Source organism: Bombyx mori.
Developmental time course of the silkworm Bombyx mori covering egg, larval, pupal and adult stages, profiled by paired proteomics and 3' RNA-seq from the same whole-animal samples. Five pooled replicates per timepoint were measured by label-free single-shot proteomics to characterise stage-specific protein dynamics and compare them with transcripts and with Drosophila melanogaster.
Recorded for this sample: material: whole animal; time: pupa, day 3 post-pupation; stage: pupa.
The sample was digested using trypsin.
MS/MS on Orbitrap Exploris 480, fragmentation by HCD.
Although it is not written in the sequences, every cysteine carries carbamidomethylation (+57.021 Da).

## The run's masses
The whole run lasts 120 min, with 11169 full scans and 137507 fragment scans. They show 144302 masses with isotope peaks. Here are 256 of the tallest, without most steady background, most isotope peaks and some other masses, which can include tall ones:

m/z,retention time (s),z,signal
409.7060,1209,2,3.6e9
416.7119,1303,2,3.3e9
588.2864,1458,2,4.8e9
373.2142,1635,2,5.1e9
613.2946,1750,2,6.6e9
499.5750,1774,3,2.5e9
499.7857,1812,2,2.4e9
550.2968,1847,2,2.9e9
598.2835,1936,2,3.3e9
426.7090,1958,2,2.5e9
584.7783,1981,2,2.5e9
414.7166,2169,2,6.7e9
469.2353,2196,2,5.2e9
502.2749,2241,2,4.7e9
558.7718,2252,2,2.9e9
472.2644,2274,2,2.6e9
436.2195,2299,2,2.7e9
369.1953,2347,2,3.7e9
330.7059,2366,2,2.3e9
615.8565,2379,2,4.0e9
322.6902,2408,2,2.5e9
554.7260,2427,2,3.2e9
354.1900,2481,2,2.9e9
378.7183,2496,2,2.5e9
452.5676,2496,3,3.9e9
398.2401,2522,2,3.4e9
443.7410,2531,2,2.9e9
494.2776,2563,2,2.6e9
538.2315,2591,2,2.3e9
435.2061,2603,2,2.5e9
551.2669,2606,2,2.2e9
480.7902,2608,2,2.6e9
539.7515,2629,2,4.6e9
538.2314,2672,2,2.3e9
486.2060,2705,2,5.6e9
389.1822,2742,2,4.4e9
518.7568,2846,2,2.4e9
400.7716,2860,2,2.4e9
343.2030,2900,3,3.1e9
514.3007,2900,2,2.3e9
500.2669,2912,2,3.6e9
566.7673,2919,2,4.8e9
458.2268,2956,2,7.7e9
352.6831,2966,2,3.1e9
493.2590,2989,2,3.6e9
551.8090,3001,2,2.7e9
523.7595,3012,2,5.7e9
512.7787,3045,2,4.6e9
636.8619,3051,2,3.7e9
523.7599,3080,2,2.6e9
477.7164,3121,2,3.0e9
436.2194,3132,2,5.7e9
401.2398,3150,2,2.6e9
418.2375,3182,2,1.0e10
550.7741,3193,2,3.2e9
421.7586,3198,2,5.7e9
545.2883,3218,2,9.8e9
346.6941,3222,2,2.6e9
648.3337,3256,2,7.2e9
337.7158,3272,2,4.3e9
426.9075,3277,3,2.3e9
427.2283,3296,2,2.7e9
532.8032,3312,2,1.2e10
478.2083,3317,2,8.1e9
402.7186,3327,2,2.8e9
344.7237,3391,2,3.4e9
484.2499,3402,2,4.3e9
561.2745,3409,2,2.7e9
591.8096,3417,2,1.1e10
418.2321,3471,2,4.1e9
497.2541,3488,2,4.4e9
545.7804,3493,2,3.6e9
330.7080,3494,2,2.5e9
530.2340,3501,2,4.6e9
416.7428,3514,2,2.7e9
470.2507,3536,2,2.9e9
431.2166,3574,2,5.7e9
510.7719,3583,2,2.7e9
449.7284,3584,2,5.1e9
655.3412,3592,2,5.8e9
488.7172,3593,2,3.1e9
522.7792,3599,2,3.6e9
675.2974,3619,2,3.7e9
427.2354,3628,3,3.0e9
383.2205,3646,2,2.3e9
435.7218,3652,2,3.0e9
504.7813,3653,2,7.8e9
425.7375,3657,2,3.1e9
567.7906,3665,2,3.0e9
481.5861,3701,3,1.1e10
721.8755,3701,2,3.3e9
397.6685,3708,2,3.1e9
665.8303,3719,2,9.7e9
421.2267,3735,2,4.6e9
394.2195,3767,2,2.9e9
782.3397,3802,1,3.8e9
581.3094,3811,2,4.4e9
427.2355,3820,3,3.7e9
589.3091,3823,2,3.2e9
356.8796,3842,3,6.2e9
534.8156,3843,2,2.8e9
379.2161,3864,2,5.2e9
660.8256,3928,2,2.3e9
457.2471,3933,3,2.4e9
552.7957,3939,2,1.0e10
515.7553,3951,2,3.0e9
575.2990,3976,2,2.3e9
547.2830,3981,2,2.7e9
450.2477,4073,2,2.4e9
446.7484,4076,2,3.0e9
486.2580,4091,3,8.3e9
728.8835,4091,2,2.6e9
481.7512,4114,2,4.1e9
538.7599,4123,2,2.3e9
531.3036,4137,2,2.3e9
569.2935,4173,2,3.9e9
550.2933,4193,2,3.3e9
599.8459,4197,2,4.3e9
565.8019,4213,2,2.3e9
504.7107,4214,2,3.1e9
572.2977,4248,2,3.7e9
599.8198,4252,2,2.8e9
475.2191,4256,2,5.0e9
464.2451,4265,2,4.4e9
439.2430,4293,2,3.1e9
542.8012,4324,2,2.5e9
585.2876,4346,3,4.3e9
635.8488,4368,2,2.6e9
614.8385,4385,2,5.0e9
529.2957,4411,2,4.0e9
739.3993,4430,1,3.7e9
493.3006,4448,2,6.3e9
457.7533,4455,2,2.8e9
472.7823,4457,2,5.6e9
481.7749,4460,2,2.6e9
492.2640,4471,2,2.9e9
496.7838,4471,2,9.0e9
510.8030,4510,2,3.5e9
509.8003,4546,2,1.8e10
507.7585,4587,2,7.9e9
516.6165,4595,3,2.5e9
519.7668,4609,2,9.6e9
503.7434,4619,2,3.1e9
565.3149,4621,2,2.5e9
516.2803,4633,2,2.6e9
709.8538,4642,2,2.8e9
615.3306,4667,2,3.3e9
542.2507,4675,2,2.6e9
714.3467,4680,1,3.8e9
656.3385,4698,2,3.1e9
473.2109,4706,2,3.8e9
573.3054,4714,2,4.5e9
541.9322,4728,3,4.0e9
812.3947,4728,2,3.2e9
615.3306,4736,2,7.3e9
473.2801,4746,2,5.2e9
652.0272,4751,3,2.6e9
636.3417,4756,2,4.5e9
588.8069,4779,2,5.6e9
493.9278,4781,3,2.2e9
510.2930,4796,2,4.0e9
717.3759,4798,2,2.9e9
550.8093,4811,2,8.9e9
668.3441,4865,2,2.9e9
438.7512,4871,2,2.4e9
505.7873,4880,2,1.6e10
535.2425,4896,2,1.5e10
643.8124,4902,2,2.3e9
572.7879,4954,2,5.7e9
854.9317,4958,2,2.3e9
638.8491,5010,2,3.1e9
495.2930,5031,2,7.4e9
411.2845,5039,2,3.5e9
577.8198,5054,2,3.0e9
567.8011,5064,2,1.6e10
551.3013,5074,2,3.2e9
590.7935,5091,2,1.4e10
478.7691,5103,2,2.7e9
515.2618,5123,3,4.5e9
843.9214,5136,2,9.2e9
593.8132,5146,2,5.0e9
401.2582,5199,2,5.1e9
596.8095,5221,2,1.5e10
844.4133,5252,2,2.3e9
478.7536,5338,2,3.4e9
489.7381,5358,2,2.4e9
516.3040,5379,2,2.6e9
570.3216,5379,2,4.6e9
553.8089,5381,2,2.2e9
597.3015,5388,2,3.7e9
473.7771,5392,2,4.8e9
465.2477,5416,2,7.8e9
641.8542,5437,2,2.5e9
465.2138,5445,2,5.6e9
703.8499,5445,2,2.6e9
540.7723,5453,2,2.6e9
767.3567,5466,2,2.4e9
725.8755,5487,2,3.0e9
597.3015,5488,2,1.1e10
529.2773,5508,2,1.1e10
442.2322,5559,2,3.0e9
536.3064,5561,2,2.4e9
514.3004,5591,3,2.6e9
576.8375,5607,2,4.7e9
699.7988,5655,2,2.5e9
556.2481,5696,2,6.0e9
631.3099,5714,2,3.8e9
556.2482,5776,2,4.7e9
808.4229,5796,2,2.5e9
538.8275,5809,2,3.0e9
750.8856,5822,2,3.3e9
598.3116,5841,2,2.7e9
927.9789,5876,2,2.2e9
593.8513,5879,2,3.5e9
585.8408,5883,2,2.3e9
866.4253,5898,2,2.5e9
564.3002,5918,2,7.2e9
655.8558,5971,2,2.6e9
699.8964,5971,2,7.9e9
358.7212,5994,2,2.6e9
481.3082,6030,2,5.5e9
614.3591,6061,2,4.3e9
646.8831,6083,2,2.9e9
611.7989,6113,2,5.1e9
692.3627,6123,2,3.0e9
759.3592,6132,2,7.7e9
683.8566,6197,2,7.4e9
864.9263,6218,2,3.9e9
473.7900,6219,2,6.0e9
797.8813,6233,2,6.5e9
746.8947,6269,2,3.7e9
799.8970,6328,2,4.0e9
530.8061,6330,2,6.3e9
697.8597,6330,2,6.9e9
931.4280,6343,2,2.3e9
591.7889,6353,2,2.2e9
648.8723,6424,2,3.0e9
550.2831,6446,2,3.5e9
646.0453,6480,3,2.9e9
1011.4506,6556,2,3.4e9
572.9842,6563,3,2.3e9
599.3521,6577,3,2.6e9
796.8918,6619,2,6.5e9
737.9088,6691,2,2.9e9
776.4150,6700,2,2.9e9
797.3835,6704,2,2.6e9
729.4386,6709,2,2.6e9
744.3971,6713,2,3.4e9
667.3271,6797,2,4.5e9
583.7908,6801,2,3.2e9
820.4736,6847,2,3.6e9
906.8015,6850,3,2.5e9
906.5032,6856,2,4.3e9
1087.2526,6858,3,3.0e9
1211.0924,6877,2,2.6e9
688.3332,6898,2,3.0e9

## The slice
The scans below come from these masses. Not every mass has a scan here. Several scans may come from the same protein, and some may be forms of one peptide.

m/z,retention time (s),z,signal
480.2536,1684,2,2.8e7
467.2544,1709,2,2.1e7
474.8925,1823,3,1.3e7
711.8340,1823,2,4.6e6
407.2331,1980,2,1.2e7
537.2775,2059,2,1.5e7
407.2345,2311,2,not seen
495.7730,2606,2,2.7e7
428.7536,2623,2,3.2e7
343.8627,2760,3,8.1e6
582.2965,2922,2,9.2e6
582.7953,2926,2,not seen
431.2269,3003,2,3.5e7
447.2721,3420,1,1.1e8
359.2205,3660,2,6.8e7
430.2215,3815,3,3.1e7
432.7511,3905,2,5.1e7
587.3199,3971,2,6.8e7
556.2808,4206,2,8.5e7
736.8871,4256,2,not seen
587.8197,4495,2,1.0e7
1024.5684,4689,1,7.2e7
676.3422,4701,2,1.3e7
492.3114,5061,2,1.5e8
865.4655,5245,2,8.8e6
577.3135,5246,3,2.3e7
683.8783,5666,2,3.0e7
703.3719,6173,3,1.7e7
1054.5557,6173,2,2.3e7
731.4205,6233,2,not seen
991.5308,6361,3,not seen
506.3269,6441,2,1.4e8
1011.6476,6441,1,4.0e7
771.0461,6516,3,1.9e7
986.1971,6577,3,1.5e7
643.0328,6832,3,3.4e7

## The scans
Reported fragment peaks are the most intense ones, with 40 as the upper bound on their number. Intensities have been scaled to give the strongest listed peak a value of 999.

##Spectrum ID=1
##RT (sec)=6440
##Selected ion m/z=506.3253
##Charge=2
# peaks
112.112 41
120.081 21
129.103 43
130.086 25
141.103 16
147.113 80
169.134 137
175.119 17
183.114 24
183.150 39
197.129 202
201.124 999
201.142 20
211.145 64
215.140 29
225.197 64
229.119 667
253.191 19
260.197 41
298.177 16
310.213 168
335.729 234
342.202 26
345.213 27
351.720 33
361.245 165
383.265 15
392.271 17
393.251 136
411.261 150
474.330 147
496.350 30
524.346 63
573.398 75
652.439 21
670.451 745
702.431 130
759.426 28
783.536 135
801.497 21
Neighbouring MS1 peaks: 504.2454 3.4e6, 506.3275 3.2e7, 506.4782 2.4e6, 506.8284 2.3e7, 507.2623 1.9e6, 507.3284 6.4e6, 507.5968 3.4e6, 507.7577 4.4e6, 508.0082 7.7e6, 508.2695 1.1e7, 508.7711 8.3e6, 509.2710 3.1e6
Putative peptide: DLLPVITLK, 99%
Protein: Coatomer subunit alpha (100379186, A0A8R2M7A2)
Peak assignments: 129.103 (y1-H2O), 130.086 (y1-NH3), 147.113 (y1), 169.134 (internal PV-CO), 183.150 (internal LP-CO), 197.129 (internal PV), 201.124 (a2), 211.145 (internal LP), 215.140 (internal IT), 229.119 (b2), 260.197 (y2), 310.213 (internal LPV), 335.729 (y6 2+), 342.202 (b3), 361.245 (y3), 383.265 (y7-H2O 2+), 392.271 (y7 2+), 411.261 (internal PVIT), 474.330 (y4), 524.346 (internal PVITL), 573.398 (y5), 652.439 (y6-H2O), 670.451 (y6), 783.536 (y7)

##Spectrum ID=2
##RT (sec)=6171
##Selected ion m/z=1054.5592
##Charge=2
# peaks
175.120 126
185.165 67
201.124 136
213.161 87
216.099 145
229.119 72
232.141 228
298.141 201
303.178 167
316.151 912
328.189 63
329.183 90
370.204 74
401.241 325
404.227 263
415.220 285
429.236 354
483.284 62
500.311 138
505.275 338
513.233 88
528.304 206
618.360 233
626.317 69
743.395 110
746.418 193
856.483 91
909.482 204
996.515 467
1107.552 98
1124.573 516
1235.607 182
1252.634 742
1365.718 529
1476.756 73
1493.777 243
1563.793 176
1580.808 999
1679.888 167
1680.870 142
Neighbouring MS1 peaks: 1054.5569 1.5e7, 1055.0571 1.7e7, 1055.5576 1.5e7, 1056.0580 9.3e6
Putative peptide: LSDLVSQLQQSYQLTTAGR, 99%
Protein: Coatomer subunit alpha (100379186, A0A8R2M7A2)
Peak assignments: 175.120 (y1), 185.165 (internal LV-CO), 201.124 (b2), 213.161 (internal LV), 216.099 (internal SQ), 229.119 (internal DL), 232.141 (y2), 298.141 (b3-H2O), 303.178 (y3), 316.151 (b3), 328.189 (internal DLV), 329.183 (internal SQL), 401.241 (a4), 404.227 (y4), 415.220 (internal SDLV), 429.236 (b4), 500.311 (a5), 505.275 (y5), 528.304 (b5), 618.360 (y6), 743.395 (b7), 746.418 (y7), 856.483 (b8), 909.482 (y8), 996.515 (y9), 1107.552 (y10-NH3), 1124.573 (y10), 1235.607 (y11-NH3), 1252.634 (y11), 1365.718 (y12), 1476.756 (y13-NH3), 1493.777 (y13), 1563.793 (y14-NH3), 1580.808 (y14), 1679.888 (y15)

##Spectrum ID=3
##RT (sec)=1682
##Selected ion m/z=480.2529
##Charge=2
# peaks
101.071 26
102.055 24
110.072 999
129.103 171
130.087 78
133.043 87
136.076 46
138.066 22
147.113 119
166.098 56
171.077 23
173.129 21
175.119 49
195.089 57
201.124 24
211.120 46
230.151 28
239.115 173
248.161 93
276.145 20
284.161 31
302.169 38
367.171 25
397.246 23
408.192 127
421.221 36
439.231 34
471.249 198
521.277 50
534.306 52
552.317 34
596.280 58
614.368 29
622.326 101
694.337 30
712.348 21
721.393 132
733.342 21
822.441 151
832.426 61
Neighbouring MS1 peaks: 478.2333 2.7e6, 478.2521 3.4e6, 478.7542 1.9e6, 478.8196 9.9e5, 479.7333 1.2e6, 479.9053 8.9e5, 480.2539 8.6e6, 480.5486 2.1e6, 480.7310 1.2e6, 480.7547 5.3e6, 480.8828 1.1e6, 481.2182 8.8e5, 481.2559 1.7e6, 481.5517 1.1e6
Putative peptide: HTVTLCTK, 99%
Protein: Coatomer subunit alpha (100379186, A0A8R2M7A2)
Peak assignments: 110.072 (imm. H), 129.103 (y1-H2O), 130.087 (y1-NH3), 133.043 (imm. C(cam)), 147.113 (y1), 173.129 (internal TV-CO), 201.124 (internal TV), 211.120 (a2), 230.151 (y2-H2O), 239.115 (b2), 248.161 (y2), 408.192 (y3), 421.221 (b4-H2O), 439.231 (b4), 471.249 (p-H2O 2+), 521.277 (y4), 534.306 (b5-H2O), 552.317 (b5), 622.326 (y5), 694.337 (b6-H2O), 712.348 (b6), 721.393 (y6), 822.441 (y7)

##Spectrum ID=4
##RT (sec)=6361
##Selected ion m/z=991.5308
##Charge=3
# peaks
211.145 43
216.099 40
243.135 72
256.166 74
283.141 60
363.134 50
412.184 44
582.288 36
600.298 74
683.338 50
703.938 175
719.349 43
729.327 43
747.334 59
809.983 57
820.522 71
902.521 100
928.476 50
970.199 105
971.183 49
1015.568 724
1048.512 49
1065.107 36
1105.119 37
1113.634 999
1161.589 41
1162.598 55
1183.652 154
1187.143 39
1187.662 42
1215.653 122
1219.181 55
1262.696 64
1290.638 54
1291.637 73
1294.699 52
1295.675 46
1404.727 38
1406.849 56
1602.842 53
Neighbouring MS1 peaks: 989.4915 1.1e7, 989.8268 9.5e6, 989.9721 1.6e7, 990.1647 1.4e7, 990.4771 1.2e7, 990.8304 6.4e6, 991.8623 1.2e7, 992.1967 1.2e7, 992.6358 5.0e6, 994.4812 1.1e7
Putative peptide: AALEAAGM[+31.9898]PVPEANPDAVFLRPPLPIQR, 35% / other, 65%
Protein: Coatomer subunit alpha (100379186, A0A8R2M7A2), if the peptide is right
Peak assignments: 211.145 (internal PL), 243.135 (internal LE), 256.166 (b3), 283.141 (internal ANP), 363.134 (internal AAGM[+31.9898]), 412.184 (internal PEAN), 703.938 (y12 2+), 719.349 (a8), 729.327 (b8-H2O), 747.334 (b8), 809.983 (y14 2+), 820.522 (y7), 902.521 (y16 2+), 1015.568 (y18 2+), 1065.107 (y19 2+), 1105.119 (y20-NH3 2+), 1113.634 (y20 2+), 1294.699 (y24 2+), 1406.849 (y12)

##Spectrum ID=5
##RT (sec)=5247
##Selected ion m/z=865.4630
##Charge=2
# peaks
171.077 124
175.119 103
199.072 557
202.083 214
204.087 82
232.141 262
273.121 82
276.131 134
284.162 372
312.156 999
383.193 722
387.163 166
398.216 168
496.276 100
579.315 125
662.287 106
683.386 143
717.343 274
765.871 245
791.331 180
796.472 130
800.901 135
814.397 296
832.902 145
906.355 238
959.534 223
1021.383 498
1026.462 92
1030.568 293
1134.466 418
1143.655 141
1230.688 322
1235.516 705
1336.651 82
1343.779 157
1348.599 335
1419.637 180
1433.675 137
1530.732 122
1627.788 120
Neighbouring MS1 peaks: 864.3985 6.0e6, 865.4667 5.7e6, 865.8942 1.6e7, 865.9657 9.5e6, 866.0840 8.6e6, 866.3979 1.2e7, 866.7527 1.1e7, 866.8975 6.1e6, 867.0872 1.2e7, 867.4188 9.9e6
Putative peptide: NSGQLSLAYLTAINHK, 99%
Protein: Coatomer subunit alpha (100379186, A0A8R2M7A2)
Peak assignments: 202.083 (b2), 387.163 (b4), 398.216 (y3), 683.386 (y6), 796.472 (y7), 959.534 (y8), 1030.568 (y9), 1143.655 (y10), 1230.688 (y11), 1343.779 (y12)

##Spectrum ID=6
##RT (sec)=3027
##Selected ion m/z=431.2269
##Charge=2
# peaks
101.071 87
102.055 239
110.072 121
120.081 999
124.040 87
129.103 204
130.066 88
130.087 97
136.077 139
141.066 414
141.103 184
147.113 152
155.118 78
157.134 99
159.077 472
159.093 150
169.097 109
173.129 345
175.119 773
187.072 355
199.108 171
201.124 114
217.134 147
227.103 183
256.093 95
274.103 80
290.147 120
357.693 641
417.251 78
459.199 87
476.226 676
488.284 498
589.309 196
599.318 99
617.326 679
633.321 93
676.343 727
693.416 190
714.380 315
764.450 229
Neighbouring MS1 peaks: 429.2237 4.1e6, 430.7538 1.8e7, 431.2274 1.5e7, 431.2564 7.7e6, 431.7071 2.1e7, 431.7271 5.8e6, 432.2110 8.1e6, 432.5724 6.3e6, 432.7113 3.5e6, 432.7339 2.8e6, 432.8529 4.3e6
Putative peptide: FPEAIER, 90%
Protein: Coatomer subunit alpha (100379186, A0A8R2M7A2)
Peak assignments: 102.055 (imm. E), 120.081 (imm. F), 175.119 (y1), 217.134 (a2), 357.693 (y6 2+), 417.251 (y3), 488.284 (y4), 599.318 (y5-H2O), 617.326 (y5), 714.380 (y6)

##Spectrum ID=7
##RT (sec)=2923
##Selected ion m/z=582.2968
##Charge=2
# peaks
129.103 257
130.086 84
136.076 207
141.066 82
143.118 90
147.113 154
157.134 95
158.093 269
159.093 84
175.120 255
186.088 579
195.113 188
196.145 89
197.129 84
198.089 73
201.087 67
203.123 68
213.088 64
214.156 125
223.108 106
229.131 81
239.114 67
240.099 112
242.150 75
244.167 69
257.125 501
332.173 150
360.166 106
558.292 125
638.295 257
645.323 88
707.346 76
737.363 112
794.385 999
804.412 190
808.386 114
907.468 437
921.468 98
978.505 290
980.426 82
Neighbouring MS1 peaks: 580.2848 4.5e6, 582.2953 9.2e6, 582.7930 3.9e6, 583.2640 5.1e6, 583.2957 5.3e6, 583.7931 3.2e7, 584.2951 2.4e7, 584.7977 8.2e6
Putative peptide: NAAIGVSSMSAR, 99%
Protein: Major facilitator superfamily (MFS) profile domain-containing protein (A0A8R1WIZ5)
Peak assignments: 158.093 (a2), 175.120 (y1), 186.088 (b2), 229.131 (a3), 239.114 (b3-H2O), 240.099 (b3-NH3), 242.150 (internal AIG), 257.125 (b3), 638.295 (y6), 737.363 (y7), 794.385 (y8), 907.468 (y9), 978.505 (y10)

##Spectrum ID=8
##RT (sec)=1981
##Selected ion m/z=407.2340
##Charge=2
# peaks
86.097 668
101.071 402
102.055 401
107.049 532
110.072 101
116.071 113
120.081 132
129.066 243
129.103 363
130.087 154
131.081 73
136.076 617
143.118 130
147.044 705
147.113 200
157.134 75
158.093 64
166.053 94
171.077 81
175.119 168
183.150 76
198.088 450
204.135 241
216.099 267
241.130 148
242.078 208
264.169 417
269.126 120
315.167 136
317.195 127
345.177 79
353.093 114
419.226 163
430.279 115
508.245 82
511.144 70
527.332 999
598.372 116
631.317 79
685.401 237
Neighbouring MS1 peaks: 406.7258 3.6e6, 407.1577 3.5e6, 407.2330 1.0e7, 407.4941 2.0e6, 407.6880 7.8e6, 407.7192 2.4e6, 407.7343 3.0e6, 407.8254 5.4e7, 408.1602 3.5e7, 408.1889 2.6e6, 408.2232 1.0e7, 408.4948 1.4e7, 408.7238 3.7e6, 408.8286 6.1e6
Putative peptide: GASAPLAAR, 99%
Protein: Coatomer subunit alpha (100379186, A0A8R2M7A2)
Peak assignments: 86.097 (imm. L/I), 101.071 (a2), 129.066 (b2), 158.093 (y1-NH3), 175.119 (y1), 198.088 (b3-H2O), 216.099 (b3), 264.169 (y5 2+), 269.126 (b4-H2O), 317.195 (y3), 430.279 (y4), 527.332 (y5), 598.372 (y6), 685.401 (y7)

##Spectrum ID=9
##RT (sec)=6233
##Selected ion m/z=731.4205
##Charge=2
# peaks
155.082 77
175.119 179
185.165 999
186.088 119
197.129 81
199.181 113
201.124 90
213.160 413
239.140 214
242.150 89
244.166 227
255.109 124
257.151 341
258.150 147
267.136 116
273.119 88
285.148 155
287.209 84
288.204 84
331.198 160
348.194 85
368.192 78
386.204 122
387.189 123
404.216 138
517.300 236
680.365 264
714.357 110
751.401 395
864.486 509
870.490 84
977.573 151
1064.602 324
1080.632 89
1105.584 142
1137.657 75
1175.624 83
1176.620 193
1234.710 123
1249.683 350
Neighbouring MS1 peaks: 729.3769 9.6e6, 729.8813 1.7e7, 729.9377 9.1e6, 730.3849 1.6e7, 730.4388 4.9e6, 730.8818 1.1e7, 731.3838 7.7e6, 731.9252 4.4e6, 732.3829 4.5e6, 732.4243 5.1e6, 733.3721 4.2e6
Putative peptide: LVGQSIIAYLQEK, 99%
Protein: Coatomer subunit alpha (100379186, A0A8R2M7A2)
Peak assignments: 185.165 (a2), 186.088 (internal GQ), 201.124 (internal SI), 213.160 (b2), 242.150 (internal LQ), 255.109 (internal GQS-H2O), 273.119 (internal GQS), 348.194 (internal IAY), 386.204 (y3-H2O), 387.189 (y3-NH3), 404.216 (y3), 517.300 (y4), 680.365 (y5), 751.401 (y6), 864.486 (y7), 977.573 (y8), 1064.602 (y9), 1175.624 (y10-NH3), 1249.683 (y11)

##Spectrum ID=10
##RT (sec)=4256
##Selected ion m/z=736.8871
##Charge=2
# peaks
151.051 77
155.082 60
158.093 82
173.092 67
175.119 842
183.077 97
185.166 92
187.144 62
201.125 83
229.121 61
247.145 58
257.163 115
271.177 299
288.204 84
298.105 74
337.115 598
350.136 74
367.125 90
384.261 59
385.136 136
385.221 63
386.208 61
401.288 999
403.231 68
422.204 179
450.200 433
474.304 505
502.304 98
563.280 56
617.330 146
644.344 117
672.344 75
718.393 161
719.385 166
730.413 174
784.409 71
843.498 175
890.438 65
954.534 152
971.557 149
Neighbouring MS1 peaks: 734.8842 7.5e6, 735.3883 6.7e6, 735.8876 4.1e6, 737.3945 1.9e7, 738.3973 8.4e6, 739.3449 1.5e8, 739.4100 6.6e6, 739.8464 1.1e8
Putative peptide: EADSVQLLDVQQK, 99%
Protein: Coatomer subunit alpha (100379186, A0A8R2M7A2)
Peak assignments: 173.092 (a2), 183.077 (b2-H2O), 257.163 (y2-H2O), 298.105 (b3-H2O), 385.136 (b4-H2O), 385.221 (y3-H2O), 386.208 (y3-NH3), 403.231 (y3), 502.304 (y4), 617.330 (y5), 730.413 (y6), 843.498 (y7), 954.534 (y8-NH3), 971.557 (y8)

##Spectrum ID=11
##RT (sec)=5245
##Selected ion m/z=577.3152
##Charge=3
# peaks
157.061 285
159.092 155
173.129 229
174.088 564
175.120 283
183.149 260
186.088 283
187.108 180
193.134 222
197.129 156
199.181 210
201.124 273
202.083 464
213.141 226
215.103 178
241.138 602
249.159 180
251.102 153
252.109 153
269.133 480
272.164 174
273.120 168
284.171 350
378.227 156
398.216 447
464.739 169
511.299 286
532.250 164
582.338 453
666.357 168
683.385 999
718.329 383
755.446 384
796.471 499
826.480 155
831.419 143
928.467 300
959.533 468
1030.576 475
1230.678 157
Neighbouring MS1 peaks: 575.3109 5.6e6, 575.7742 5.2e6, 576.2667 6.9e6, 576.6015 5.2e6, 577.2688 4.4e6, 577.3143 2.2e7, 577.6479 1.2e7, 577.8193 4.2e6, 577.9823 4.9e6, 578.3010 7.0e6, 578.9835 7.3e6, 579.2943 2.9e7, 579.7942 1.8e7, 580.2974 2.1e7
The same neutral mass as scan 5, in a different charge state and at about the same time. The peaks in common include scan 5's b2, y3, y6, y7, y8, y9 and y11.
Putative peptide: NSGQLSLAYLTAINHK, 99%
Protein: Coatomer subunit alpha (100379186, A0A8R2M7A2)
Peak assignments: 173.129 (internal LS-CO), 174.088 (a2), 186.088 (internal GQ), 201.124 (internal LS), 202.083 (b2), 252.109 (internal NH), 273.120 (internal SGQ), 284.171 (y2), 398.216 (y3), 511.299 (y4), 582.338 (y5), 666.357 (y6-NH3), 683.385 (y6), 796.471 (y7), 959.533 (y8), 1030.576 (y9), 1230.678 (y11)

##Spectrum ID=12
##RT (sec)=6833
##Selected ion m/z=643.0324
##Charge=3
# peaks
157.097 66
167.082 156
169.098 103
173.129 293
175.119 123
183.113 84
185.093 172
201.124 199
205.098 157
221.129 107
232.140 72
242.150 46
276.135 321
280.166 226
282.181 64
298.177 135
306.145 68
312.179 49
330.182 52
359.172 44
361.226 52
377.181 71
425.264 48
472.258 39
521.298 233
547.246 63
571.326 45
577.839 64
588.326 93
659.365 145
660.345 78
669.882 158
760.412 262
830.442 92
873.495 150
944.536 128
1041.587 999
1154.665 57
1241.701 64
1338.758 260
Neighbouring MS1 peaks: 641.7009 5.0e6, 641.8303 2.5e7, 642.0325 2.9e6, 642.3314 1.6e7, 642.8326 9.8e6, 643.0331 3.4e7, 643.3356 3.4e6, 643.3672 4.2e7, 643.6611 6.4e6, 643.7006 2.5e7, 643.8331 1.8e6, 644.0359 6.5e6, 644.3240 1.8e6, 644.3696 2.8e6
Putative peptide: VTFGALPSLPALTAYLHR, 99%
Protein: Coatomer subunit alpha (100379186, A0A8R2M7A2)
Peak assignments: 157.097 (internal PS-CO), 167.082 (internal PS-H2O), 169.098 (internal PA), 173.129 (a2), 175.119 (y1), 183.113 (b2-H2O), 185.093 (internal PS), 201.124 (b2), 205.098 (internal FG), 242.150 (internal GAL), 276.135 (internal FGA), 280.166 (internal LPS-H2O), 282.181 (internal ALP), 298.177 (internal LPS), 306.145 (internal TFG), 312.179 (y2), 330.182 (y5 2+), 377.181 (internal TFGA), 425.264 (y3), 521.298 (y9 2+), 571.326 (b6-H2O), 577.839 (y10 2+), 588.326 (y4), 659.365 (y5), 669.882 (y12 2+), 760.412 (y6), 873.495 (y7), 944.536 (y8), 1041.587 (y9), 1154.665 (y10), 1241.701 (y11), 1338.758 (y12)

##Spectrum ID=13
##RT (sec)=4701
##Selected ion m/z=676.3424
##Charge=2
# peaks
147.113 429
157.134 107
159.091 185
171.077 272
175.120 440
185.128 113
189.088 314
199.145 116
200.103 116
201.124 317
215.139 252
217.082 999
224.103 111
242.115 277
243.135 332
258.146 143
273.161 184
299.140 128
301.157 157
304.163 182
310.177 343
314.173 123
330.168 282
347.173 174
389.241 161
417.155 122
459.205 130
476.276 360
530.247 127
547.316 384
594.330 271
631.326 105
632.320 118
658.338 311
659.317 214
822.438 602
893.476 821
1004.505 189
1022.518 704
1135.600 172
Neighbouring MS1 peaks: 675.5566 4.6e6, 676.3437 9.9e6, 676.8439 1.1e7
Putative peptide: TDIEAFQASLEK, 99%
Protein: Major facilitator superfamily (MFS) profile domain-containing protein (A0A8R1WIZ5)
Peak assignments: 147.113 (y1), 189.088 (a2), 200.103 (internal QA), 201.124 (internal SL), 215.139 (internal IE-CO), 217.082 (b2), 243.135 (internal IE), 258.146 (y2-H2O), 314.173 (internal IEA), 330.168 (b3), 347.173 (internal AFQ), 389.241 (y3), 459.205 (b4), 476.276 (y4), 530.247 (b5), 547.316 (y5), 658.338 (y6-NH3), 822.438 (y7), 893.476 (y8), 1004.505 (y9-H2O), 1022.518 (y9), 1135.600 (y10)

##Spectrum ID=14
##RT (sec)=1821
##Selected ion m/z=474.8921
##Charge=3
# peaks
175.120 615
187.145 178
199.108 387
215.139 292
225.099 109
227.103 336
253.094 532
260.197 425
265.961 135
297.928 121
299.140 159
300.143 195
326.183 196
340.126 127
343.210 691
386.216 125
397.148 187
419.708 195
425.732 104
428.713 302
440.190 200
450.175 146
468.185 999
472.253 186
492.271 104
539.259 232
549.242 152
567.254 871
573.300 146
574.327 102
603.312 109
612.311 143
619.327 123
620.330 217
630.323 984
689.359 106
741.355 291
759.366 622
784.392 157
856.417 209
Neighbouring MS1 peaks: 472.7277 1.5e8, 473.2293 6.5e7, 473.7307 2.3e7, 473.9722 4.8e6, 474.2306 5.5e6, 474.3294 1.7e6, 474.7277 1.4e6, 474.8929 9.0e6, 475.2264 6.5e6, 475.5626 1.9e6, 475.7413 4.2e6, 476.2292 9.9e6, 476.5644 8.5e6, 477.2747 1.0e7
Putative peptide: DHSGAVPEGTEPAR, 99%
Protein: Coatomer subunit alpha (100379186, A0A8R2M7A2)
Peak assignments: 175.120 (y1), 199.108 (internal PE-CO), 225.099 (a2), 227.103 (internal PE), 253.094 (b2), 326.183 (y3-NH3), 340.126 (b3), 343.210 (y3), 397.148 (b4), 419.708 (y8-H2O 2+), 428.713 (y8 2+), 440.190 (a5), 450.175 (b5-H2O), 468.185 (b5), 472.253 (y4), 539.259 (a6), 549.242 (b6-H2O), 567.254 (b6), 573.300 (y5), 612.311 (y6-H2O), 630.323 (y6), 741.355 (y7-H2O), 759.366 (y7), 856.417 (y8)

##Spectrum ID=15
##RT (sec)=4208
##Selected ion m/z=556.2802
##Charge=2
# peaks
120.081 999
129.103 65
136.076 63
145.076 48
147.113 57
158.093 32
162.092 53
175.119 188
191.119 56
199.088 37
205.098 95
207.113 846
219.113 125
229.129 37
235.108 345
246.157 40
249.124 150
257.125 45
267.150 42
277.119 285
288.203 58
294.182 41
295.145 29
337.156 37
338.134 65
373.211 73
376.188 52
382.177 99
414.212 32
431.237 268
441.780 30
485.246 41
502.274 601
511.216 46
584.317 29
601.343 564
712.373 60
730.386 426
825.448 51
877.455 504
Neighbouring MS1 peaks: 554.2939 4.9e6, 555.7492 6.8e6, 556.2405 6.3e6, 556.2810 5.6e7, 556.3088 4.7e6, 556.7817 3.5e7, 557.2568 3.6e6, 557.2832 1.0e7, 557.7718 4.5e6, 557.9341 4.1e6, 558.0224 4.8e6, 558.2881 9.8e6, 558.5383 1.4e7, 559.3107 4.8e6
Putative peptide: SFFEVAGQAR, 99%
Protein: Coatomer subunit alpha (100379186, A0A8R2M7A2)
Peak assignments: 120.081 (imm. F), 158.093 (y1-NH3), 175.119 (y1), 207.113 (a2), 229.129 (y2-NH3), 235.108 (b2), 246.157 (y2), 249.124 (internal FE-CO), 257.125 (internal AGQ), 267.150 (internal FF-CO), 277.119 (internal FE), 295.145 (internal FF), 376.188 (internal FEV), 382.177 (b3), 414.212 (y4-NH3), 431.237 (y4), 485.246 (y5-NH3), 502.274 (y5), 511.216 (b4), 584.317 (y6-NH3), 601.343 (y6), 712.373 (y7-H2O), 730.386 (y7), 877.455 (y8)

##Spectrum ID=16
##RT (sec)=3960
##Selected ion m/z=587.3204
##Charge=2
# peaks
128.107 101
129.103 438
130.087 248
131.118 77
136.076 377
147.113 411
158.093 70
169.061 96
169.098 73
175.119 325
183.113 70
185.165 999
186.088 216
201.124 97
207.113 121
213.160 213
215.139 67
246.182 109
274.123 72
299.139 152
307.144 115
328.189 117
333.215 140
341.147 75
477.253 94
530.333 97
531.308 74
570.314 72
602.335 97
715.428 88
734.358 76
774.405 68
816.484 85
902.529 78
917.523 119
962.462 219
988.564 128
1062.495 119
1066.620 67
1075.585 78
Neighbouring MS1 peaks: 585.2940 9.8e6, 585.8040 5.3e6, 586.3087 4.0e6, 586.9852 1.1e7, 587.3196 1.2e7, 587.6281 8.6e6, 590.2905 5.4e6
Putative peptide: GQATTAIWVAR, 99%
Protein: Coatomer subunit alpha (100379186, A0A8R2M7A2)
Peak assignments: 158.093 (a2), 169.061 (b2-NH3), 175.119 (y1), 186.088 (b2), 341.147 (b4-NH3), 531.308 (y4), 715.428 (y6), 917.523 (y8), 988.564 (y9)

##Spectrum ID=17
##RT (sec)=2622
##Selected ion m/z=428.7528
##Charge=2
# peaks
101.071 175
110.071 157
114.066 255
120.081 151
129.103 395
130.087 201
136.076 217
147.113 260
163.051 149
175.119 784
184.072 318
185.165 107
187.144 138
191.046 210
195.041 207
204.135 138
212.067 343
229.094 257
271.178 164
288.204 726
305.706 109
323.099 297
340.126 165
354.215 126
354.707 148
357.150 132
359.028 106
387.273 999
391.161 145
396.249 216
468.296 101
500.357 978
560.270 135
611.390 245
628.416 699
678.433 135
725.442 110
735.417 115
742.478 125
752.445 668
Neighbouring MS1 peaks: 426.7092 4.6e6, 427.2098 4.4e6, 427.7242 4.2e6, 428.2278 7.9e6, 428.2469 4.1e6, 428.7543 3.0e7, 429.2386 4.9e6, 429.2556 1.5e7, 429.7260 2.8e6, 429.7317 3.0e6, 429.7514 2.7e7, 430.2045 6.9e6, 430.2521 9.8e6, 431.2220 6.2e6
Putative peptide: NNQLVIR, 99%
Protein: Coatomer subunit alpha (100379186, A0A8R2M7A2)
Peak assignments: 101.071 (imm. Q), 175.119 (y1), 212.067 (b2-NH3), 229.094 (b2), 271.178 (y2-NH3), 288.204 (y2), 340.126 (b3-NH3), 357.150 (b3), 387.273 (y3), 500.357 (y4), 611.390 (y5-NH3), 628.416 (y5)

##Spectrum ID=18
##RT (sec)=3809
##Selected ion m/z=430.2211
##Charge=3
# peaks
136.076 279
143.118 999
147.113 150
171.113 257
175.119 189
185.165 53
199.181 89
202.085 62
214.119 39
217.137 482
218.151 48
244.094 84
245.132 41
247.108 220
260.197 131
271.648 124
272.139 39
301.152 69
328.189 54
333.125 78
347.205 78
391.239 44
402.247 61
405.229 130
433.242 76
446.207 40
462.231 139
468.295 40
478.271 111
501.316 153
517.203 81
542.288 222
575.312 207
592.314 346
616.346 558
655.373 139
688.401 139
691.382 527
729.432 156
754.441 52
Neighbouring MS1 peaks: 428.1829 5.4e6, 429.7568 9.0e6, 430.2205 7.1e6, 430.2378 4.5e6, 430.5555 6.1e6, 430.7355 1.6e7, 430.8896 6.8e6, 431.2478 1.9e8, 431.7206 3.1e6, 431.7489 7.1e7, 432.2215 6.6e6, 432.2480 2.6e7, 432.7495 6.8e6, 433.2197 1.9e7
Putative peptide: QYDQVLHMVR, 99%
Protein: Coatomer subunit alpha (100379186, A0A8R2M7A2)
Peak assignments: 136.076 (imm. Y), 175.119 (y1), 271.648 (y4 2+), 328.189 (y5 2+), 405.229 (y3), 433.242 (y7-NH3 2+), 517.203 (b4-H2O), 542.288 (y4), 655.373 (y5), 754.441 (y6)
Looks chimeric with: MIDVLNR [z=2] - 245.132 (b2), 402.247 (y3), 501.316 (y4), 616.346 (y5), 729.432 (y6)

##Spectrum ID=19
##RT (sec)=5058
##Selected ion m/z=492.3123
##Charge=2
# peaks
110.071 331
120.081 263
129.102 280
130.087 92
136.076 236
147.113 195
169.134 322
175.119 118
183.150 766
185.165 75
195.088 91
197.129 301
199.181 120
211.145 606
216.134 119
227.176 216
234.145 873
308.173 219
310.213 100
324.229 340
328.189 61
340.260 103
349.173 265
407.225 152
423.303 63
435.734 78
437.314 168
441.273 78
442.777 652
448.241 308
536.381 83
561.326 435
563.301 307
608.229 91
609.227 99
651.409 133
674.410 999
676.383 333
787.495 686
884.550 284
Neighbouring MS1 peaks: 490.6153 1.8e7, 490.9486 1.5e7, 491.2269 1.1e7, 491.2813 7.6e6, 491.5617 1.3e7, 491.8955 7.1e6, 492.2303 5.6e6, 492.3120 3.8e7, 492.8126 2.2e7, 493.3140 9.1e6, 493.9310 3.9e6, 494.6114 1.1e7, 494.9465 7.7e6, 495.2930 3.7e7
Putative peptide: VPLLLVDSK, 99%
Protein: Coatomer subunit alpha (100379186, A0A8R2M7A2)
Peak assignments: 129.102 (y1-H2O), 130.087 (y1-NH3), 147.113 (y1), 169.134 (a2), 183.150 (internal PL-CO), 197.129 (b2), 199.181 (internal LL-CO), 211.145 (internal PL), 216.134 (y2-H2O), 227.176 (internal LL), 234.145 (y2), 310.213 (b3), 324.229 (internal PLL), 328.189 (internal LVD), 340.260 (internal LLL), 349.173 (y3), 437.314 (internal PLLL), 441.273 (internal LLVD), 442.777 (y8 2+), 448.241 (y4), 536.381 (b5), 561.326 (y5), 651.409 (internal PLLLVD), 674.410 (y6), 787.495 (y7), 884.550 (y8)

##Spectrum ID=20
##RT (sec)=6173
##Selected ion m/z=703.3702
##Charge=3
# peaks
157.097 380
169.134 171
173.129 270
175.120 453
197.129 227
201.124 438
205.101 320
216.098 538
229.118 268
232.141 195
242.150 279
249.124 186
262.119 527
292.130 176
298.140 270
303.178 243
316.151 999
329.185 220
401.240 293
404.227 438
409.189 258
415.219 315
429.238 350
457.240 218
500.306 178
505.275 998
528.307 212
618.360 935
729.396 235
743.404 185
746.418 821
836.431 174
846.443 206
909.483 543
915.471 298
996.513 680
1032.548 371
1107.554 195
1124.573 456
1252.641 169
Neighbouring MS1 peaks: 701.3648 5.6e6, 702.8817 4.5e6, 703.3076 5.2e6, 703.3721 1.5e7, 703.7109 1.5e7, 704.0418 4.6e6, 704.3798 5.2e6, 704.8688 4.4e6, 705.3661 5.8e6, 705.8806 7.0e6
The same neutral mass as scan 2, in a different charge state and at about the same time. Shared peaks include scan 2's y4, y5, y6, y7, y8, y9, y10 and y11.
Putative peptide: LSDLVSQLQQSYQLTTAGR, 99%
Protein: Coatomer subunit alpha (100379186, A0A8R2M7A2)
Peak assignments: 173.129 (a2), 175.120 (y1), 201.124 (b2), 216.098 (internal SQ), 229.118 (internal DL), 232.141 (y2), 242.150 (internal QL), 292.130 (internal YQ), 298.140 (b3-H2O), 303.178 (y3), 316.151 (b3), 329.185 (internal SQL), 401.240 (a4), 404.227 (y4), 415.219 (internal SDLV), 429.238 (b4), 457.240 (internal SQLQ), 505.275 (y5), 528.307 (b5), 618.360 (y6), 729.396 (y7-NH3), 743.404 (b7), 746.418 (y7), 909.483 (y8), 996.513 (y9), 1107.554 (y10-NH3), 1124.573 (y10), 1252.641 (y11)

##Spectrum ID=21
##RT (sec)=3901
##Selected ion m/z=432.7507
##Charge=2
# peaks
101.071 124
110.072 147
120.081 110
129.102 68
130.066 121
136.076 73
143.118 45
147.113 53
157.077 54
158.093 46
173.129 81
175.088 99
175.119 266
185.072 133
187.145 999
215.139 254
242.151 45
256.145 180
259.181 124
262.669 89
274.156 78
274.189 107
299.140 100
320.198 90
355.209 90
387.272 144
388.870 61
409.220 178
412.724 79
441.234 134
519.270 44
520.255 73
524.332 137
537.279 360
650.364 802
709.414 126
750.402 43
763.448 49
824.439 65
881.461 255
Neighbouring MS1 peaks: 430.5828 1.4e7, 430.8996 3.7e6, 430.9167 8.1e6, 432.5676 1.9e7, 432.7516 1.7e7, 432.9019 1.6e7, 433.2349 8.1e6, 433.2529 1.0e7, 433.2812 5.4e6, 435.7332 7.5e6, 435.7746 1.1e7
Putative peptide: TLLQSFR, 99%
Protein: Coatomer subunit alpha (100379186, A0A8R2M7A2)
Peak assignments: 101.071 (imm. Q), 120.081 (imm. F), 158.093 (y1-NH3), 175.119 (y1), 187.145 (a2), 215.139 (b2), 242.151 (internal LQ), 409.220 (y3), 519.270 (y4-H2O), 520.255 (y4-NH3), 537.279 (y4), 650.364 (y5), 763.448 (y6)

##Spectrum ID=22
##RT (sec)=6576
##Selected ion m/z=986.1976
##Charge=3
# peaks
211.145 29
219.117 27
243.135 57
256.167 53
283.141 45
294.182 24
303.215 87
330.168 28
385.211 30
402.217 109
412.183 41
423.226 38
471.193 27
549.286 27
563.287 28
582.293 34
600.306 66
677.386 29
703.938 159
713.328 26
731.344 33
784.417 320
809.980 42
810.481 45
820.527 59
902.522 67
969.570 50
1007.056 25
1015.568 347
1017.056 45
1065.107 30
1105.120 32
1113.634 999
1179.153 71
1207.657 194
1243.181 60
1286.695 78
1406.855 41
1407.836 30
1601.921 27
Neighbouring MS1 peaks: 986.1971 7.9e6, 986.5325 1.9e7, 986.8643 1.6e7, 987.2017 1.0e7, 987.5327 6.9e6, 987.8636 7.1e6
Putative peptide: AALEAAGM[+15.9949]PVPEANPDAVFLRPPLPIQR, 90%
Protein: Coatomer subunit alpha (100379186, A0A8R2M7A2)
Peak assignments: 211.145 (internal PL), 243.135 (internal LE), 256.167 (b3), 283.141 (internal ANP), 294.182 (internal PVP), 385.211 (b4), 412.183 (internal PEAN), 423.226 (internal PVPE), 703.938 (y12 2+), 713.328 (b8-H2O), 731.344 (b8), 809.980 (y14 2+), 810.481 (y14 2+ M+1), 902.522 (y16 2+), 1007.056 (y18-NH3 2+), 1015.568 (y18 2+), 1065.107 (y19 2+), 1105.120 (y20-NH3 2+), 1113.634 (y20 2+), 1286.695 (y24 2+), 1601.921 (y14-NH3)

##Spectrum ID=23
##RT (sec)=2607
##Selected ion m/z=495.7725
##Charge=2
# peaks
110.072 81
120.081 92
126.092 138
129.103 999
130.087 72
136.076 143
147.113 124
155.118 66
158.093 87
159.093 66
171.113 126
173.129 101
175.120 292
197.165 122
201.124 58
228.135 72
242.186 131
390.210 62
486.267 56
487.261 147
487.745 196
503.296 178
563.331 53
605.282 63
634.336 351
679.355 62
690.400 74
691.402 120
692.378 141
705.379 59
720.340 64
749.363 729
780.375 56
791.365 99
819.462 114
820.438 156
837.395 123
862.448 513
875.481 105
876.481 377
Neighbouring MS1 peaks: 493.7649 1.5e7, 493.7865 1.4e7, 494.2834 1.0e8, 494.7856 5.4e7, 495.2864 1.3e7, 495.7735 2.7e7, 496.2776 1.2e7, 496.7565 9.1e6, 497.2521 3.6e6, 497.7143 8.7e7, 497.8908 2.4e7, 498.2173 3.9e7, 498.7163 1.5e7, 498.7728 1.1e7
Putative peptide: KLDMLTNR, 98%
Protein: Coatomer subunit alpha (100379186, A0A8R2M7A2)
Peak assignments: 158.093 (y1-NH3), 175.120 (y1), 242.186 (b2), 390.210 (y3), 486.267 (y4-NH3), 487.261 (p-NH3 2+), 503.296 (y4), 634.336 (y5), 749.363 (y6), 862.448 (y7)

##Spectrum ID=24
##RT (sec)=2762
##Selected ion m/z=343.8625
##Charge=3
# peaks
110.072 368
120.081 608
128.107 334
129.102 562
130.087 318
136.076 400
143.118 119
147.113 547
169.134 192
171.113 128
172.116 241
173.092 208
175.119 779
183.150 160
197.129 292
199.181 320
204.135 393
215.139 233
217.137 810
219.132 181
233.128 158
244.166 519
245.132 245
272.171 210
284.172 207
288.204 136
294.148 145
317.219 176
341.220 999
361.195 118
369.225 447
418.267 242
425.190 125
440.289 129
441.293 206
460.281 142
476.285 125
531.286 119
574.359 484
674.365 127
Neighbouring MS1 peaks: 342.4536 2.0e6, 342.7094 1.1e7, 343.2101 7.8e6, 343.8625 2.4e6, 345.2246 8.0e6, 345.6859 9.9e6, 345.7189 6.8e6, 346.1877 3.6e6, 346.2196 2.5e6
Putative peptide: ILEYNIHK, 90%
Protein: DUF3456 domain-containing protein (A0A8R2DP43)
Peak assignments: 110.072 (imm. H), 129.102 (y1-H2O), 130.087 (y1-NH3), 136.076 (imm. Y), 147.113 (y1), 199.181 (a2), 284.172 (y2), 674.365 (y5)

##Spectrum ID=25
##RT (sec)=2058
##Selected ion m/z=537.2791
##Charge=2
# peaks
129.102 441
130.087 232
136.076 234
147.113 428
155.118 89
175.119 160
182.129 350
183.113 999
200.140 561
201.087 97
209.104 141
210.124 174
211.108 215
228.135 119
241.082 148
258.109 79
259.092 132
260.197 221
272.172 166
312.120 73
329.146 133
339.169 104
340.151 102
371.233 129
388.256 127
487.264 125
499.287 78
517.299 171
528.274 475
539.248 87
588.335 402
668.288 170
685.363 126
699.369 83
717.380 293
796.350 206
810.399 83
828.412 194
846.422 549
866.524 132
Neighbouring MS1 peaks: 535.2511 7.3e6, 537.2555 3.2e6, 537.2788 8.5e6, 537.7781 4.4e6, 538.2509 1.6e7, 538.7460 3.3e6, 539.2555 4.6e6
Putative peptide: QVEEAEQLK, 99%
Protein: Coatomer subunit alpha (100379186, A0A8R2M7A2)
Peak assignments: 129.102 (y1-H2O), 130.087 (y1-NH3), 147.113 (y1), 200.140 (a2), 201.087 (internal EA), 210.124 (b2-H2O), 211.108 (b2-NH3), 228.135 (b2), 241.082 (internal EE-H2O), 258.109 (internal EQ), 259.092 (internal EE), 260.197 (y2), 329.146 (internal AEQ), 339.169 (b3-H2O), 340.151 (b3-NH3), 371.233 (y3-NH3), 388.256 (y3), 499.287 (y4-H2O), 517.299 (y4), 528.274 (p-H2O 2+), 539.248 (b5-H2O), 588.335 (y5), 668.288 (b6-H2O), 699.369 (y6-H2O), 717.380 (y6), 796.350 (b7-H2O), 828.412 (y7-H2O), 846.422 (y7)

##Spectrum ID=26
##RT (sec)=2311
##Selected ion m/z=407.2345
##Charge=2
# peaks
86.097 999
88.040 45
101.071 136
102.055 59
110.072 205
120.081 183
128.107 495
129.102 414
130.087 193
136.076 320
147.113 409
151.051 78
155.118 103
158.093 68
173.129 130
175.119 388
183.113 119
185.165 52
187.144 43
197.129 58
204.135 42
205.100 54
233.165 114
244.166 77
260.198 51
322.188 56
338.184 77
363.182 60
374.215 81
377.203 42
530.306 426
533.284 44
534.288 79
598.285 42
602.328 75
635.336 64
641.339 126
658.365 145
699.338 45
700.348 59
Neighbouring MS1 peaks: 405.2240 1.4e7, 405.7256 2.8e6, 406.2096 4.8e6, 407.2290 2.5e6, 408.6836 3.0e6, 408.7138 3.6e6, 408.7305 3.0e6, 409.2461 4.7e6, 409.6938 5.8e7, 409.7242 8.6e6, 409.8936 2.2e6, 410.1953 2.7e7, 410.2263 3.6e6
Putative peptide: [+42.0106]-LQGVAQR, 90%
Protein: Coatomer subunit alpha (100379186, A0A8R2M7A2)
Peak assignments: 86.097 (imm. L/I), 101.071 (imm. Q), 128.107 (a1), 158.093 (y1-NH3), 175.119 (y1), 374.215 (y3), 530.306 (y5), 641.339 (y6-NH3), 658.365 (y6)

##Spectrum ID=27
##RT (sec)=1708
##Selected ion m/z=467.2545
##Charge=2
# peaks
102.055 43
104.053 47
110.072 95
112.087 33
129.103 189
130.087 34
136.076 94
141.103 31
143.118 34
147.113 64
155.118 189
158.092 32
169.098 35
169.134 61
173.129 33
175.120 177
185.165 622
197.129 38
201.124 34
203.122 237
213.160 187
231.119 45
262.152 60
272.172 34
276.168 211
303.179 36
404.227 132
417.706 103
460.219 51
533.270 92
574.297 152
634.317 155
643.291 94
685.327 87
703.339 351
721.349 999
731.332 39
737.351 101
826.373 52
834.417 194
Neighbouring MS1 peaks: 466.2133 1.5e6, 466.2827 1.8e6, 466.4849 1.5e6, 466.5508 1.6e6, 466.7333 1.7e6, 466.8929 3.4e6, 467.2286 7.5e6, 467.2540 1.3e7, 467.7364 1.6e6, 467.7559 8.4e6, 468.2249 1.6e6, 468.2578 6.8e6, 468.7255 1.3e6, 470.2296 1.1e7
Putative peptide: VLSTETGAR, 99%
Protein: Coatomer subunit alpha (100379186, A0A8R2M7A2)
Peak assignments: 102.055 (imm. E), 112.087 (imm. R-NH3), 158.092 (y1-NH3), 173.129 (internal LS-CO), 175.120 (y1), 185.165 (a2), 201.124 (internal LS), 213.160 (b2), 303.179 (y3), 404.227 (y4), 533.270 (y5), 634.317 (y6), 703.339 (y7-H2O), 721.349 (y7)

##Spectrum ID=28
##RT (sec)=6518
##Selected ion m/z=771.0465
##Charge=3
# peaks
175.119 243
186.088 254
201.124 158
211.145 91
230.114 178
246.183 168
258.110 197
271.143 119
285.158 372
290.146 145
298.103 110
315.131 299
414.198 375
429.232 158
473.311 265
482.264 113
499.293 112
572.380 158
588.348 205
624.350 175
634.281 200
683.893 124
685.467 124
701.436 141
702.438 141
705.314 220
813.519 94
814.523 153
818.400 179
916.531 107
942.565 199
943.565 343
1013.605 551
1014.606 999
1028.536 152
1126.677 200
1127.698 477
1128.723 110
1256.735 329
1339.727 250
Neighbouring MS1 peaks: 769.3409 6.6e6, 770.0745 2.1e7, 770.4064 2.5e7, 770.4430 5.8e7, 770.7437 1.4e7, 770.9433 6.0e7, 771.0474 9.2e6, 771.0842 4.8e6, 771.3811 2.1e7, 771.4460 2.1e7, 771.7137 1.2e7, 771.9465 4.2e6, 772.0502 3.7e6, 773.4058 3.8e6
Putative peptide: GVNWACFHPTLPLIASAADDR, 90%
Protein: Coatomer subunit alpha (100379186, A0A8R2M7A2)
Peak assignments: 175.119 (y1), 271.143 (b3), 290.146 (y2), 634.281 (y6), 705.314 (y7), 818.400 (y8), 1028.536 (y10), 1339.727 (y13)

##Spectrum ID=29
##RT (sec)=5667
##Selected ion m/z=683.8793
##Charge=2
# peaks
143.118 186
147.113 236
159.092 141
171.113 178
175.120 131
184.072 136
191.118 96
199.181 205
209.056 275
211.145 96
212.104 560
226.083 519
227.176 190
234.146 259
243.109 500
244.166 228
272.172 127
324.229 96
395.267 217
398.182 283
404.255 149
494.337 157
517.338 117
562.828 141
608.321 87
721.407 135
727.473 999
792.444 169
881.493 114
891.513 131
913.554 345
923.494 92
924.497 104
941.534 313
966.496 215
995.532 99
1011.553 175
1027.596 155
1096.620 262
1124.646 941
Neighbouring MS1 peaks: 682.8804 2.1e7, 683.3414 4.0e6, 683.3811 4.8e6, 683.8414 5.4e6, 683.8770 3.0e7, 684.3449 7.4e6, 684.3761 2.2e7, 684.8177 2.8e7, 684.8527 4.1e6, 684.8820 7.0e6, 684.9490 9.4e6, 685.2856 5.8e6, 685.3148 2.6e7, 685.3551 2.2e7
Putative peptide: NQPNWPLLAVSK, 99%
Protein: Coatomer subunit alpha (100379186, A0A8R2M7A2)
Peak assignments: 143.118 (internal AV-CO), 147.113 (y1), 159.092 (imm. W), 171.113 (internal AV), 199.181 (internal LL-CO), 211.145 (internal PL), 212.104 (internal PN), 226.083 (b2-NH3), 227.176 (internal LL), 234.146 (y2), 243.109 (b2), 324.229 (internal PLL), 395.267 (internal PLLA), 398.182 (internal PNW), 404.255 (y4), 494.337 (internal PLLAV), 517.338 (y5), 562.828 (y10 2+), 608.321 (internal PNWPL), 721.407 (internal PNWPLL), 727.473 (y7), 913.554 (y8), 1027.596 (y9), 1124.646 (y10)

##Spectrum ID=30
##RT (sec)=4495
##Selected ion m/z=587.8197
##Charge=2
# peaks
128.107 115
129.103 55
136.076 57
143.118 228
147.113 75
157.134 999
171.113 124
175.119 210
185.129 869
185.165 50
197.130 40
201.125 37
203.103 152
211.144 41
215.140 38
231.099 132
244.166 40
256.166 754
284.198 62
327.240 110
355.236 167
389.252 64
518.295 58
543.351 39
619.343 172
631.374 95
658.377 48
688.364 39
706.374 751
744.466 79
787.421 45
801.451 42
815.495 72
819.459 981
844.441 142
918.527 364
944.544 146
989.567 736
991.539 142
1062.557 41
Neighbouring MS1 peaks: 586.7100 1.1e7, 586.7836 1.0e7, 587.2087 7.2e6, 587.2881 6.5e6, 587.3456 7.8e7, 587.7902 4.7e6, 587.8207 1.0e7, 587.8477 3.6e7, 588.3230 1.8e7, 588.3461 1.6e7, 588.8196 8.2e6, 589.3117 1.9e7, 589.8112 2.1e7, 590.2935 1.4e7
Putative peptide: TEEAITILER, 90%
Protein: Major facilitator superfamily (MFS) profile domain-containing protein (A0A8R1WIZ5)
Peak assignments: 175.119 (y1), 203.103 (a2), 231.099 (b2), 631.374 (y5), 744.466 (y6), 815.495 (y7), 944.544 (y8)
Looks chimeric with: AIAVLSTETIR [z=2] - 185.129 (b2), 256.166 (b3), 355.236 (b4), 389.252 (y3), 518.295 (y4), 619.343 (y5), 706.374 (y6), 819.459 (y7), 918.527 (y8), 989.567 (y9)

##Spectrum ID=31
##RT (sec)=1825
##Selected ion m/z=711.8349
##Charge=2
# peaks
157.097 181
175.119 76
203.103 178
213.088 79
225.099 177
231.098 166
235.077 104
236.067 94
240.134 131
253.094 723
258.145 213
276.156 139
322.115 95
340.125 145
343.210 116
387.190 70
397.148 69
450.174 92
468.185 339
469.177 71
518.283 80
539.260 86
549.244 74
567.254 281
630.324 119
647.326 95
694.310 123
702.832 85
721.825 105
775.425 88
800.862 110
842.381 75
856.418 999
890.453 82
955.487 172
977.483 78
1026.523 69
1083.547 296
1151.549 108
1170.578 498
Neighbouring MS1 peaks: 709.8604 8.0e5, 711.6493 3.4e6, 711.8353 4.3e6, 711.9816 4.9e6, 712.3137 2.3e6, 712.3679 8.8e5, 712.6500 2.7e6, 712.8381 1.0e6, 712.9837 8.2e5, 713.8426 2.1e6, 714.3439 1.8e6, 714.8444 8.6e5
The same neutral mass as scan 14, in a different charge state and at about the same time. Recurring here: scan 14's b3, b4, b5, b6, y1, y3, y6 and y8.
Putative peptide: DHSGAVPEGTEPAR, 99%
Protein: Coatomer subunit alpha (100379186, A0A8R2M7A2)
Peak assignments: 175.119 (y1), 203.103 (internal TE-CO), 213.088 (internal TE-H2O), 225.099 (a2), 231.098 (internal TE), 253.094 (b2), 322.115 (b3-H2O), 340.125 (b3), 343.210 (y3), 397.148 (b4), 450.174 (b5-H2O), 468.185 (b5), 539.260 (a6), 549.244 (b6-H2O), 567.254 (b6), 630.324 (y6), 702.832 (p-H2O 2+), 856.418 (y8), 955.487 (y9), 1026.523 (y10), 1083.547 (y11), 1170.578 (y12)

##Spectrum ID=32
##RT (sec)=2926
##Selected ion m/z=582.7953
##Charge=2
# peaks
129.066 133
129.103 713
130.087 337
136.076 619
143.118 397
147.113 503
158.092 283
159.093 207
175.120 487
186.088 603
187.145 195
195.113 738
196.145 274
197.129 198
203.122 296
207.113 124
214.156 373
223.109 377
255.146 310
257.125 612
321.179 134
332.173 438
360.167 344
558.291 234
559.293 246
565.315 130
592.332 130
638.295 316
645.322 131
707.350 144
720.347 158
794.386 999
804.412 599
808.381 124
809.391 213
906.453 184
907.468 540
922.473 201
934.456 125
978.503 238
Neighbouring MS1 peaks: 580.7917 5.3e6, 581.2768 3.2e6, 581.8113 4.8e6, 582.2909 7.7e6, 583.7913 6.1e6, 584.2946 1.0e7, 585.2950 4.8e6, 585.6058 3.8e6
Putative peptide: NAAIGVSSMSAR isolated at M+1, 80% / other, 20%
Protein: Major facilitator superfamily (MFS) profile domain-containing protein (A0A8R1WIZ5), if the peptide is right
Peak assignments: 158.092 (a2), 175.120 (y1), 186.088 (b2), 257.125 (b3), 638.295 (y6), 794.386 (y8), 907.468 (y9), 978.503 (y10)

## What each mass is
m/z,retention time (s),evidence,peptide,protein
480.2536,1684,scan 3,HTVTLCTK,Coatomer subunit alpha (A0A8R2M7A2)
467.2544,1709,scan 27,VLSTETGAR,Coatomer subunit alpha (A0A8R2M7A2)
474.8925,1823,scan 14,DHSGAVPEGTEPAR,Coatomer subunit alpha (A0A8R2M7A2)
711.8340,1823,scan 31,DHSGAVPEGTEPAR,Coatomer subunit alpha (A0A8R2M7A2)
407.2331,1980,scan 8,GASAPLAAR,Coatomer subunit alpha (A0A8R2M7A2)
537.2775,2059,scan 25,QVEEAEQLK,Coatomer subunit alpha (A0A8R2M7A2)
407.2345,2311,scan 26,[+42.0106]-LQGVAQR,Coatomer subunit alpha (A0A8R2M7A2)
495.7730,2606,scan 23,KLDMLTNR,Coatomer subunit alpha (A0A8R2M7A2)
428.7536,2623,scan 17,NNQLVIR,Coatomer subunit alpha (A0A8R2M7A2)
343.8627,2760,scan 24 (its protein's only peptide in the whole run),ILEYNIHK,DUF3456 domain-containing protein (A0A8R2DP43) (rests on one peptide)
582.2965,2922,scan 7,NAAIGVSSMSAR,Major facilitator superfamily (MFS) profile domain-containing protein (A0A8R1WIZ5)
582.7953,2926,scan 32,NAAIGVSSMSAR isolated at M+1 (uncertain),"Major facilitator superfamily (MFS) profile domain-containing protein (A0A8R1WIZ5), if the peptide is right"
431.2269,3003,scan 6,FPEAIER,Coatomer subunit alpha (A0A8R2M7A2)
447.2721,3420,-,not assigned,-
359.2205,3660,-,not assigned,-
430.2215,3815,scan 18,QYDQVLHMVR,Coatomer subunit alpha (A0A8R2M7A2)
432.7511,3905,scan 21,TLLQSFR,Coatomer subunit alpha (A0A8R2M7A2)
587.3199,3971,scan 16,GQATTAIWVAR,Coatomer subunit alpha (A0A8R2M7A2)
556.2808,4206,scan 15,SFFEVAGQAR,Coatomer subunit alpha (A0A8R2M7A2)
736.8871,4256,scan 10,EADSVQLLDVQQK,Coatomer subunit alpha (A0A8R2M7A2)
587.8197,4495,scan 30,TEEAITILER,Major facilitator superfamily (MFS) profile domain-containing protein (A0A8R1WIZ5)
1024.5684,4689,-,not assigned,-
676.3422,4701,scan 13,TDIEAFQASLEK,Major facilitator superfamily (MFS) profile domain-containing protein (A0A8R1WIZ5)
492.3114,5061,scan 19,VPLLLVDSK,Coatomer subunit alpha (A0A8R2M7A2)
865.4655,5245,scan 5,NSGQLSLAYLTAINHK,Coatomer subunit alpha (A0A8R2M7A2)
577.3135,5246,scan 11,NSGQLSLAYLTAINHK,Coatomer subunit alpha (A0A8R2M7A2)
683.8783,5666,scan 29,NQPNWPLLAVSK,Coatomer subunit alpha (A0A8R2M7A2)
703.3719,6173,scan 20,LSDLVSQLQQSYQLTTAGR,Coatomer subunit alpha (A0A8R2M7A2)
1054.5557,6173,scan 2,LSDLVSQLQQSYQLTTAGR,Coatomer subunit alpha (A0A8R2M7A2)
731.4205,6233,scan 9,LVGQSIIAYLQEK,Coatomer subunit alpha (A0A8R2M7A2)
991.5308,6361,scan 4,AALEAAGM[+31.9898]PVPEANPDAVFLRPPLPIQR (only a guess),"Coatomer subunit alpha (A0A8R2M7A2), if the peptide is right"
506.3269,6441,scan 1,DLLPVITLK,Coatomer subunit alpha (A0A8R2M7A2)
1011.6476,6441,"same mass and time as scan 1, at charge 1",DLLPVITLK,Coatomer subunit alpha (A0A8R2M7A2)
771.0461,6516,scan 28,GVNWACFHPTLPLIASAADDR,Coatomer subunit alpha (A0A8R2M7A2)
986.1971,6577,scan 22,AALEAAGM[+15.9949]PVPEANPDAVFLRPPLPIQR,Coatomer subunit alpha (A0A8R2M7A2)
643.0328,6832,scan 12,VTFGALPSLPALTAYLHR,Coatomer subunit alpha (A0A8R2M7A2)

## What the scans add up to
- Scans 1, 2, 3, 5, 6, 8, 9, 10, 11, 12, 14, 15, 16, 17, 18, 19, 20, 21, 22, 23, 25, 26, 27, 28, 29 and 31: 23 peptides of Coatomer subunit alpha (100379186, A0A8R2M7A2). These scans cover residues 214-234, 289-295, 350-357, 405-429, 438-444, 474-486, 515-522, 582-590, 620-629, 633-645, 764-838, 925-933, 978-995 and 1004-1054 of its 1235 residues. Scan 4 may belong here too.
- Scans 7, 13 and 30: 3 peptides of Major facilitator superfamily (MFS) profile domain-containing protein (A0A8R1WIZ5). These scans cover residues 249-258, 272-283 and 418-429 of its 495 residues. Scan 32 may belong here too.